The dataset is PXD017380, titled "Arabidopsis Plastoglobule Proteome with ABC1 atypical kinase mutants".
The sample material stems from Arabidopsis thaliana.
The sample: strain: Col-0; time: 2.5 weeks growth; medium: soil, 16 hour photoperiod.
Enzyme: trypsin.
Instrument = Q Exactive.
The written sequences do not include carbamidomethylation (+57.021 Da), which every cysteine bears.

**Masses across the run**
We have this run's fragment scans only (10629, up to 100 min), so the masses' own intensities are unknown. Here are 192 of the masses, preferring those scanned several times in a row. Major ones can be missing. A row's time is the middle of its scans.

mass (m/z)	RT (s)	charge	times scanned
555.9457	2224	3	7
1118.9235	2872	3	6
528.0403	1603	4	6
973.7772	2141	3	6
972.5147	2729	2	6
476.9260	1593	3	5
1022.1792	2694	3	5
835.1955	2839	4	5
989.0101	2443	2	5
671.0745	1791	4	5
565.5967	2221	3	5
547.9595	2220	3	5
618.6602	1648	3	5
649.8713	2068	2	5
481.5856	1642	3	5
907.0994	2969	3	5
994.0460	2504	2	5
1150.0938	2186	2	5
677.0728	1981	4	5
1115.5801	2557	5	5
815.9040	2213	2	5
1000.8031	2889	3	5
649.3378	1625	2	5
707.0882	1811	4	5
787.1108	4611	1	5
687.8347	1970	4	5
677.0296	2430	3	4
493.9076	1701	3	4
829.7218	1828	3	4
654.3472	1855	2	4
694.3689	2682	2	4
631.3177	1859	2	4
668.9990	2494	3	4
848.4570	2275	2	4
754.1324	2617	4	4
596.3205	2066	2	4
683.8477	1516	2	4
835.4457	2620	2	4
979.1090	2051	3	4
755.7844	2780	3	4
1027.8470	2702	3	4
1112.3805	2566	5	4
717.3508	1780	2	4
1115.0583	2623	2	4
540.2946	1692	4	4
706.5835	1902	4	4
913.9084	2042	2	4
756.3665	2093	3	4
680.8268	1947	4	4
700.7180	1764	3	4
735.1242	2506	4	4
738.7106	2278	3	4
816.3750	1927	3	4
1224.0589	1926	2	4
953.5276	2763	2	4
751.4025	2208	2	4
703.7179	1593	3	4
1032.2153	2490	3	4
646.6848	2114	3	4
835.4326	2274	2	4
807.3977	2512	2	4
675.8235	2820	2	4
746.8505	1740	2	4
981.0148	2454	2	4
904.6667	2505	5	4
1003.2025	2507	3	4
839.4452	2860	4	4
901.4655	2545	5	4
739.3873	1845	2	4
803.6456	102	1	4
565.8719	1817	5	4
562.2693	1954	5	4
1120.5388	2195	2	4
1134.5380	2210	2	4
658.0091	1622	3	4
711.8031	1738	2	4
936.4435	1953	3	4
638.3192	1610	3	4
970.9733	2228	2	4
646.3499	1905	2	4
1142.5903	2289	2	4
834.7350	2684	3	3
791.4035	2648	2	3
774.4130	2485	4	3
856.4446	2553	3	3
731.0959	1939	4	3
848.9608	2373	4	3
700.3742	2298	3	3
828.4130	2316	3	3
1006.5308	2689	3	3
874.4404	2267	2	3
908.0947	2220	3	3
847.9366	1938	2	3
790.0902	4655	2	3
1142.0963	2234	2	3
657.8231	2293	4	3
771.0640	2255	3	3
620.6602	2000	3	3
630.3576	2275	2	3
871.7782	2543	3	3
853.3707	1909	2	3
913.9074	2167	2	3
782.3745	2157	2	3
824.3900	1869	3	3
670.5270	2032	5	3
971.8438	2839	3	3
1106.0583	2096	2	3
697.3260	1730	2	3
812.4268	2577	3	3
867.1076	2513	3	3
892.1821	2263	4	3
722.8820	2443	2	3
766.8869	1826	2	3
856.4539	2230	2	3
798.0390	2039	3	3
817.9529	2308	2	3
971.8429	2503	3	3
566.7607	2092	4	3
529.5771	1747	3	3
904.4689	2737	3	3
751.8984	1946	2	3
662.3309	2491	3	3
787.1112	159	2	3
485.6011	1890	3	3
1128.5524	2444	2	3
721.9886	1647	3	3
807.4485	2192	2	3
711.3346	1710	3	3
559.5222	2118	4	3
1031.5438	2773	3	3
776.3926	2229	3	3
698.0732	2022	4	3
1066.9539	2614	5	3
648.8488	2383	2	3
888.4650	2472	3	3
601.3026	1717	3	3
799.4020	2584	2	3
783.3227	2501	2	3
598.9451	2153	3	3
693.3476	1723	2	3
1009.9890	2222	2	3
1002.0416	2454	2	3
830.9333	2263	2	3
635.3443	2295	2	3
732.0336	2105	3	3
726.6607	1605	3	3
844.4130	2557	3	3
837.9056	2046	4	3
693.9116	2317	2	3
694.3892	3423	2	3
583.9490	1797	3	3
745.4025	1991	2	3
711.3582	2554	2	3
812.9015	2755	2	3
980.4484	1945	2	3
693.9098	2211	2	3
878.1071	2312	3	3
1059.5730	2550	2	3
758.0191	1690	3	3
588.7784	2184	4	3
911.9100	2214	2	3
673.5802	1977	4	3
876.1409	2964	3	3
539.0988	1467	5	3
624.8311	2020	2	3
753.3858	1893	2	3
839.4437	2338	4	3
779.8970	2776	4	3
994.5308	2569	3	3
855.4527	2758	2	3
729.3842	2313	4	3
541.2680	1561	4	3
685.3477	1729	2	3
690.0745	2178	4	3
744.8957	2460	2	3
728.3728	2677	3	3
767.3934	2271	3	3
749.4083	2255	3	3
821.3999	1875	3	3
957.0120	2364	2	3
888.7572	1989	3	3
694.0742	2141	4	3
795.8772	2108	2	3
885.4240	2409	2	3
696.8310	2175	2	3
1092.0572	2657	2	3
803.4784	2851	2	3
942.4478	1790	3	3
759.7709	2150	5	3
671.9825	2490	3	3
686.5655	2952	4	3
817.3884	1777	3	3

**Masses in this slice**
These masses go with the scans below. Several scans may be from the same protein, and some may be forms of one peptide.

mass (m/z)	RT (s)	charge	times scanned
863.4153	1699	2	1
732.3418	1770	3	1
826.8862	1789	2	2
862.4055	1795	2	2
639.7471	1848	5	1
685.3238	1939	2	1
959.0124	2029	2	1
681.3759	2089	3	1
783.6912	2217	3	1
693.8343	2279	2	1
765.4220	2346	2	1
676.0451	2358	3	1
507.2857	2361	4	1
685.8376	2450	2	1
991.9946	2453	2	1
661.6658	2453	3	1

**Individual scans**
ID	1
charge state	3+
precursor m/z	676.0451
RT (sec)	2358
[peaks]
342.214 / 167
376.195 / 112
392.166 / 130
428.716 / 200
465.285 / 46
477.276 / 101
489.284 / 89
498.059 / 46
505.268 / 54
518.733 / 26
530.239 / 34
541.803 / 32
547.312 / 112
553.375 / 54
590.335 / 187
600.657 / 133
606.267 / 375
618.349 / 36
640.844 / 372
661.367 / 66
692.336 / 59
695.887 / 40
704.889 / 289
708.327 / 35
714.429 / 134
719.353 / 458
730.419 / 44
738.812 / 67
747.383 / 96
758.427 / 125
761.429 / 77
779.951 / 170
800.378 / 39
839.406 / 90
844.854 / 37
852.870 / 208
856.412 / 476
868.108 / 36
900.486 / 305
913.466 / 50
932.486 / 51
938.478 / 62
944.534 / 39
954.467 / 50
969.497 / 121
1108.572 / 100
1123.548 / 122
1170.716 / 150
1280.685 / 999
Fragment ions:
606.267	y5
719.353	y6
856.412	y7
428.716	y7^2
969.497	y8
541.803	y9^2
1280.685	y11
640.844	y11^2
704.889	y12^2
761.429	y13^2
900.486	y15^2
600.657	y15^3
505.268	b4
618.349	b5
944.534	b8
1170.716	b10
695.887	y12-H2O^2
477.276	a4
465.285	internal TLIH
Ranking: {"LLDYIKPTLIHIMENGR": "very high"}

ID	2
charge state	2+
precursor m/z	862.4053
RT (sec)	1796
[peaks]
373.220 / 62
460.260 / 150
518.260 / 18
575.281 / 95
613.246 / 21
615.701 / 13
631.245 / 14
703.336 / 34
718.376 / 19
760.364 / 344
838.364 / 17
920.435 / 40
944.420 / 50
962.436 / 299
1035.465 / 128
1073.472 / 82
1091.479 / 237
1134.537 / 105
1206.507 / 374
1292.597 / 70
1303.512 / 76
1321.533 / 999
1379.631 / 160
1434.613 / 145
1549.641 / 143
Fragment ions:
518.260	y4
718.376	y6
920.435	y8
1035.465	y9
1134.537	y10
1292.597	y12
1379.631	y13
Ranking: {"ASSVSSAVDSDSLVEDR": "high"}

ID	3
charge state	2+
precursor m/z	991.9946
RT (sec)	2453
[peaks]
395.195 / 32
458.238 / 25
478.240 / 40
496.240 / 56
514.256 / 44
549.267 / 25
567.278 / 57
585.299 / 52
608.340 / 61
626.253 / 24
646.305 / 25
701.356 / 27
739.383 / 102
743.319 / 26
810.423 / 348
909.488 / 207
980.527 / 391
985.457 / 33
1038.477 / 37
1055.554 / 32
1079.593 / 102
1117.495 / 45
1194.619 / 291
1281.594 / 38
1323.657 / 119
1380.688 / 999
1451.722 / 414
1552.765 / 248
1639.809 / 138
Fragment ions:
608.340	y5
739.383	y6
810.423	y7
909.488	y8
980.527	y9
1079.593	y10
1194.619	y11
1323.657	y12
1380.688	y13
1451.722	y14
1552.765	y15
1639.809	y16
514.256	b5-H2O
985.457	b10-H2O
Ranking: {"ELTSTAGEDVAVAMNTFVK": "very high"}

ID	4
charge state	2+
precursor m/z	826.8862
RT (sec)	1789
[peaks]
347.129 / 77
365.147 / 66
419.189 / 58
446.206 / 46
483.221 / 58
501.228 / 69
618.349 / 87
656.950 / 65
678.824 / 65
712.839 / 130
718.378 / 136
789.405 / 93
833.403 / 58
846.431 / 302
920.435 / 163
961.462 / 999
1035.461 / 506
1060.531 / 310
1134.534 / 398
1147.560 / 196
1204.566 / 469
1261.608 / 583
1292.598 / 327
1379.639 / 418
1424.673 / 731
Relative to scan 2, the neutral mass is about 71.04 Da lighter. The peaks in common include that scan's y6, y8, y9, y10, y12 and y13.
Fragment ions:
419.189	y3
718.378	y6
833.403	y7
920.435	y8
1035.461	y9
1134.534	y10
1292.598	y12
1379.639	y13
501.228	b6-H2O
Ranking: {"SSVSSAVDSDSLVEDR": "very high"}

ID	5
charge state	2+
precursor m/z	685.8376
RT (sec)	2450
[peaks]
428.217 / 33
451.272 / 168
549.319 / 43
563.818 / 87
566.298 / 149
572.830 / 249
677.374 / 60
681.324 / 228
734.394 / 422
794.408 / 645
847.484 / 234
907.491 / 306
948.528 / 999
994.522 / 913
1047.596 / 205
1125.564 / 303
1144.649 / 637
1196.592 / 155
Fragment ions:
451.272	y3
566.298	y4
681.324	y5
794.408	y6
907.491	y7
994.522	y8
1125.564	y9
1196.592	y10
Ranking: {"SSAMSIIDDYLR": "very high"}
Probably co-isolated: LIPVTLGQVFQR, 2+, precursor 685.91. Ions: y4 549.319, y5 677.374, y6 734.394, y7 847.484, y8 948.528, y9 1047.596, y10 1144.649

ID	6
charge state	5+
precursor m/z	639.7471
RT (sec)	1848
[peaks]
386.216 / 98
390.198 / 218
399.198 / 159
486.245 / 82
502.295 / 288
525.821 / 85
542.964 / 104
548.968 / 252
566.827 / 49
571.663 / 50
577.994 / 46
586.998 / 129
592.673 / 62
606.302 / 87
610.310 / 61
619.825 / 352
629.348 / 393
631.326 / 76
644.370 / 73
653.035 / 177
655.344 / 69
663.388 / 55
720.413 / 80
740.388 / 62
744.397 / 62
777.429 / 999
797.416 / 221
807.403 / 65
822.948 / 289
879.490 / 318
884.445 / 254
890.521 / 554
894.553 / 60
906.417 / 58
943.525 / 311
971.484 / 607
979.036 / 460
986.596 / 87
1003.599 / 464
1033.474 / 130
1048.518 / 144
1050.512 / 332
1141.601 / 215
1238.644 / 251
Fragment ions:
399.198	y3
740.388	y6
797.416	y7
884.445	y8
971.484	y9
486.245	y9^2
1141.601	y11
1238.644	y12
619.825	y12^2
655.344	y13^2
644.370	b6
986.596	b9
822.948	b15^2
548.968	b15^3
879.490	b16^2
943.525	b17^2
629.348	b17^3
979.036	b18^2
653.035	b18^3
663.388	b12-H2O^2
Ranking: {"RPVPGHITKPPYVDSLQAPGISSGLEVHDK": "high"}

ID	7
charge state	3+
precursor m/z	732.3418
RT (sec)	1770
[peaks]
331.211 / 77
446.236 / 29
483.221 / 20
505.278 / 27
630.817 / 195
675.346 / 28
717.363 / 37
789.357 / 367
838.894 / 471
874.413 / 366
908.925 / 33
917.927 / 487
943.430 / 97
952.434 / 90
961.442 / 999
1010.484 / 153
Fragment ions:
331.211	y3
446.236	y4
717.363	y6
961.442	y8
630.817	y11^2
789.357	y14^2
838.894	y15^2
874.413	y16^2
917.927	y17^2
943.430	y8-H2O
908.925	y17-H2O^2
952.434	y18-H2O^2
Ranking: {"SSVSSAVDSDSLVEDRDDVGR": "high"}

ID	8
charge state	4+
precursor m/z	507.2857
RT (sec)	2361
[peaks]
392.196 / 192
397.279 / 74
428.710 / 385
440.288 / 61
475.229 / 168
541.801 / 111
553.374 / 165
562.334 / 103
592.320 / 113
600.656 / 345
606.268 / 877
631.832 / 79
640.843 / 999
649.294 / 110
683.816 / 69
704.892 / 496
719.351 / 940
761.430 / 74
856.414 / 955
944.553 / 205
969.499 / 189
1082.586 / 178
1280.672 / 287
Same neutral mass as scan 1, in a different charge state and at about the same time. The peaks in common include scan 1's y7^2, y8, y9^2, y11, y11^2, y12^2, y13^2 and y15^3.
Fragment ions:
475.229	y4
606.268	y5
719.351	y6
856.414	y7
428.710	y7^2
969.499	y8
1082.586	y9
541.801	y9^2
592.320	y10^2
1280.672	y11
640.843	y11^2
704.892	y12^2
761.430	y13^2
600.656	y15^3
944.553	b8
631.832	y11-H2O^2
440.288	internal IKPT
562.334	internal PTLIH
Ranking: {"LLDYIKPTLIHIMENGR": "very high"}

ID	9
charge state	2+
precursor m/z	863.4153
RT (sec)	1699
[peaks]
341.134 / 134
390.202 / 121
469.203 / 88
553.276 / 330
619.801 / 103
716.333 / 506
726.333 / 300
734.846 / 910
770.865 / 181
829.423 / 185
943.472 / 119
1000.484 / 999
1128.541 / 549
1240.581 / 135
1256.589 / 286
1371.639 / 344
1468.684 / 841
Fragment ions:
390.202	y3
553.276	y4
716.333	y5
829.423	y6
943.472	y7
1000.484	y8
1128.541	y9
1256.589	y10
1371.639	y11
1468.684	y12
734.846	y12^2
726.333	b7
619.801	y10-H2O^2
469.203	internal PDQQ
Ranking: {"VSAPDQQGNLYYNTR": "very high"}

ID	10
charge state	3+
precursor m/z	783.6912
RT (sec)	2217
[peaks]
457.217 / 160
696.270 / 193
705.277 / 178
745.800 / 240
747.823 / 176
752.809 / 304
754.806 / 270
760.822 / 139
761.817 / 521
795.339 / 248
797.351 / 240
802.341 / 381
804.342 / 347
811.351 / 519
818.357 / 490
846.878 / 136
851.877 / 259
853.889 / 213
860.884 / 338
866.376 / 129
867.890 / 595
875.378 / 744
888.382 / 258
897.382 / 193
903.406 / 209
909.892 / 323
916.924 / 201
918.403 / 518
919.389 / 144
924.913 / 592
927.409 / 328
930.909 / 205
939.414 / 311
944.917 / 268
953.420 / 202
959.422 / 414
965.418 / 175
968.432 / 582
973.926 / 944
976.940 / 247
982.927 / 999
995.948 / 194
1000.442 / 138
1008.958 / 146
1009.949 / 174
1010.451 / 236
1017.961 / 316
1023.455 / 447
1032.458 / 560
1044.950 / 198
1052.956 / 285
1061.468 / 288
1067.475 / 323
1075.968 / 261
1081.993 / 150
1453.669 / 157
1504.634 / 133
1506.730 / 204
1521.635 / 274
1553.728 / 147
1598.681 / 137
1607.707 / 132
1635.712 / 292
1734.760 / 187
Fragment ions:
1010.451	y8
811.351	y13^2
1734.760	y14
867.890	y14^2
924.913	y15^2
1017.961	y16^2
1081.993	y17^2
802.341	y13-H2O^2
1008.958	y16-H2O^2
919.389	b16-H2O^2
Ranking: {"VSQWNLDFTQ(-17.03)HSEQGDRYR": "very low", "VSQWNLDFTQHSEQ(-17.03)GDRYR": "very low"}

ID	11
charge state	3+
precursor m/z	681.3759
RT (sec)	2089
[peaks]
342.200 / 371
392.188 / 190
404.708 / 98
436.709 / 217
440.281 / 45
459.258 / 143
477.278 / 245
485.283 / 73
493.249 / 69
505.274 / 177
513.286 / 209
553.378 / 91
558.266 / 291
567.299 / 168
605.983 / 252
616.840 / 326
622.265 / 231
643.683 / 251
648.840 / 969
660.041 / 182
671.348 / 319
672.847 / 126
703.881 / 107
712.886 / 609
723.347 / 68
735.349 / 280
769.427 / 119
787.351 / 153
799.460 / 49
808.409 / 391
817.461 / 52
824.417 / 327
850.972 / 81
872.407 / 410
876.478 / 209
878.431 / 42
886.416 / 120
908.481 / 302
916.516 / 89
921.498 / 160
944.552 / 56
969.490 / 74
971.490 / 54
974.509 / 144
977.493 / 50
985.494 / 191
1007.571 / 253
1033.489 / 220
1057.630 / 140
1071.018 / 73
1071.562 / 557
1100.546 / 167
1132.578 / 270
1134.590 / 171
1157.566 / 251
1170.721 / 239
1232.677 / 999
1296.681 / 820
Compared with scan 8, this peptide measures about 15.99 Da heavier. The peaks in common include scan 8's b8. Shifted by that mass, divided by the ion's charge: that scan's y5 to 622.265, y6 to 735.349, y7 to 872.407, y7^2 to 436.709, y8 to 985.494.
Fragment ions:
622.265	y5
735.349	y6
872.407	y7
436.709	y7^2
985.494	y8
493.249	y8^2
1296.681	y11
648.840	y11^2
712.886	y12^2
769.427	y13^2
850.972	y14^2
908.481	y15^2
643.683	y16^3
342.200	b3
505.274	b4
944.552	b8
1057.630	b9
1170.721	b10
558.266	y5-CH4SO
671.348	y6-CH4SO
808.409	y7-CH4SO
404.708	y7-CH4SO^2
921.498	y8-CH4SO
1232.677	y11-CH4SO
616.840	y11-CH4SO^2
703.881	y12-H2O^2
876.478	y15-CH4SO^2
660.041	precursor-CH4SO^3
Ranking: {"LLDYIKPTLIHIM(+15.99)ENGR": "very high"}

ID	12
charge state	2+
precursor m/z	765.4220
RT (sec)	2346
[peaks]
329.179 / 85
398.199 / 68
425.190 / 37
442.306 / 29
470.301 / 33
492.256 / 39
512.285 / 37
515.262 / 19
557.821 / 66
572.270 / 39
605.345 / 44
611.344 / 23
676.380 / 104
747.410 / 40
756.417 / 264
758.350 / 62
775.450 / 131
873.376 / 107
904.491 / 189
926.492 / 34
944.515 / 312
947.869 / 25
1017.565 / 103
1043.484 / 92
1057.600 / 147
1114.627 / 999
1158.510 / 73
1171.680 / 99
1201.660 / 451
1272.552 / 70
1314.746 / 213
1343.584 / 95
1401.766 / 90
Fragment ions:
492.256	y4
605.345	y5
676.380	y6
775.450	y7
904.491	y8
1017.565	y9
1114.627	y10
557.821	y10^2
1314.746	y12
1401.766	y13
329.179	b3
1201.660	b11
398.199	b4-H2O
756.417	precursor-H2O^2
Ranking: {"QSLSPLEVALYGPR": "very high"}

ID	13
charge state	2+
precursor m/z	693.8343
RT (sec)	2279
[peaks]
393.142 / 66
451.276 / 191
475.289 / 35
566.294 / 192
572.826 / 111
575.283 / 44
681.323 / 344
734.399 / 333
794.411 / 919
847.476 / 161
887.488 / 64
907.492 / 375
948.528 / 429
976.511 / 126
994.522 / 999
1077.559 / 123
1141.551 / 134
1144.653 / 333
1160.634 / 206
Compared with scan 5, the neutral mass is about 15.99 Da heavier. Shared peaks include scan 5's y4, y5, y6, y7 and y8. Moved by the same mass: scan 5's y9 to 1141.551.
Fragment ions:
566.294	y4
681.323	y5
794.411	y6
907.492	y7
994.522	y8
1141.551	y9
393.142	b4
976.511	y8-H2O
1077.559	y9-CH4SO
Ranking: {"SSAM(+15.99)SIIDDYLR": "very high"}

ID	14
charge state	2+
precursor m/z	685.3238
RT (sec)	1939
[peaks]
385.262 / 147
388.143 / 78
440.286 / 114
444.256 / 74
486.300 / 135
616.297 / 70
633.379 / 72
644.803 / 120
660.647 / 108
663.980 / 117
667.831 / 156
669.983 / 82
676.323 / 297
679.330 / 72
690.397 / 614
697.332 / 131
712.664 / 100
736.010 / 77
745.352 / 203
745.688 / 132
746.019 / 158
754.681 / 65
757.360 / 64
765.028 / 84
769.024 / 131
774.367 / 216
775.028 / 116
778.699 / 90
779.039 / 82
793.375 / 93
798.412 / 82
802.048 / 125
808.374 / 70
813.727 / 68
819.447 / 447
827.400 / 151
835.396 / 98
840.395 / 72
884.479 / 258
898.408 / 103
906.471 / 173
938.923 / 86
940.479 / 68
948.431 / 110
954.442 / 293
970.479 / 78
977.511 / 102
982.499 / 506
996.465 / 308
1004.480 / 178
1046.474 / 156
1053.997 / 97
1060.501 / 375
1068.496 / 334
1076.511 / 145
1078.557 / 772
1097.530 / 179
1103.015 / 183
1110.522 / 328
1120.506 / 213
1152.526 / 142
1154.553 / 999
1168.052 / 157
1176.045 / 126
Fragment ions:
385.262	y3
486.300	y4
633.379	y5
690.397	y6
819.447	y7
982.499	y8
1097.530	y9
1154.553	y10
388.143	b4
676.323	precursor-H2O^2
Ranking: {"TNGDYEGFTPLR": "very high"}

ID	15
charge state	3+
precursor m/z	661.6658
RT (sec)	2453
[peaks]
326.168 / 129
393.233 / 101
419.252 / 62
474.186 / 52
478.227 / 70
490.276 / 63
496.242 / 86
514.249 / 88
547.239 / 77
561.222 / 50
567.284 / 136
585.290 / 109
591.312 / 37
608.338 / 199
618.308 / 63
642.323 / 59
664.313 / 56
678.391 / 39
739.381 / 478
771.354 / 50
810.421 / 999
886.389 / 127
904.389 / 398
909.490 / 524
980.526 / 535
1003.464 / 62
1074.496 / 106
Same neutral mass as scan 3, in a different charge state and at about the same time. The peaks in common include that scan's y5, y6, y7, y8 and y9.
Fragment ions:
608.338	y5
739.381	y6
810.421	y7
909.490	y8
980.526	y9
904.389	b9
1003.464	b10
1074.496	b11
591.312	y5-NH3
326.168	b3-H2O
514.249	b5-H2O
585.290	b6-H2O
771.354	b8-H2O
886.389	b9-H2O
Ranking: {"ELTSTAGEDVAVAMNTFVK": "high"}

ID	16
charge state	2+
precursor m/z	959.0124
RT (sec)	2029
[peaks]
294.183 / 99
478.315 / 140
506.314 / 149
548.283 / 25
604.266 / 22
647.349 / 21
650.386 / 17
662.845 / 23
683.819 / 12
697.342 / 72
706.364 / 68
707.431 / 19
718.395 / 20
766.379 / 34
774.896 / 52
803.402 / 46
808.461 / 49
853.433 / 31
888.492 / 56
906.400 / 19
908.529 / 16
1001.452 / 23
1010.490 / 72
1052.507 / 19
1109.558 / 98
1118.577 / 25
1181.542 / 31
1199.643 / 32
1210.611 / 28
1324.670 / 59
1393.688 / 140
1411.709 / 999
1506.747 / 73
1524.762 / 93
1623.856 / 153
Fragment ions:
294.183	y2
650.386	y6
808.461	y8
1199.643	y11
706.364	y13^2
774.896	y14^2
803.402	y15^2
506.314	b5
718.395	b7
1010.490	b9
1109.558	b10
1210.611	b11
1324.670	b13
662.845	b13^2
1411.709	b14
1524.762	b15
1623.856	b16
766.379	y14-NH3^2
1393.688	b14-H2O
697.342	b14-H2O^2
1506.747	b15-H2O
478.315	a5
604.266	internal PDYEV
Ranking: {"VLVGHPDYEVTGGSIVFK": "very high"}

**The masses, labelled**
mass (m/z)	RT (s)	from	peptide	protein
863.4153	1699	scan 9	VSAPDQQGNLYYNTR	NUDT2
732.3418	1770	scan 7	SSVSSAVDSDSLVEDRDDVGR	ABCI6
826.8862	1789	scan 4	SSVSSAVDSDSLVEDR	ABCI6
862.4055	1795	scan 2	ASSVSSAVDSDSLVEDR	ABCI6
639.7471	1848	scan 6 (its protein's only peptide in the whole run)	RPVPGHITKPPYVDSLQAPGISSGLEVHDK	MAP1D (rests on one peptide)
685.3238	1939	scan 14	TNGDYEGFTPLR	NUDT2
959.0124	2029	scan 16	VLVGHPDYEVTGGSIVFK	ABCI6
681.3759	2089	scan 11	LLDYIKPTLIHIM(+15.99)ENGR	ABCI6
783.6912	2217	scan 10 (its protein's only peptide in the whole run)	VSQWNLDFTQ(-17.03)HSEQGDRYR (only a guess)	DHS2, if the peptide is right (rests on one peptide)
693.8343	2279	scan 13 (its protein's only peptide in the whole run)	SSAM(+15.99)SIIDDYLR	At3g61080 (rests on one peptide)
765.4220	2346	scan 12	QSLSPLEVALYGPR	VTE1
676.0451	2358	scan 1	LLDYIKPTLIHIMENGR	ABCI6
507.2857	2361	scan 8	LLDYIKPTLIHIMENGR	ABCI6
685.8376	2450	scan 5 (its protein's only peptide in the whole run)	SSAMSIIDDYLR	At3g61080 (rests on one peptide)
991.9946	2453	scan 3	ELTSTAGEDVAVAMNTFVK	F24D7.19
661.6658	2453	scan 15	ELTSTAGEDVAVAMNTFVK	F24D7.19

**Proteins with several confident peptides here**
- Scans 1, 2, 4, 7, 8, 11 and 16: 5 peptides of ABC transporter I family member 6, chloroplastic (ABCI6, Q9CAF5). These scans cover residues 67-88, 138-155 and 299-315 of its 338 residues.
- Scans 9 and 14: 2 peptides of Nudix hydrolase 2 (NUDT2, Q94B74). These scans cover residues 246-272 of its 278 residues.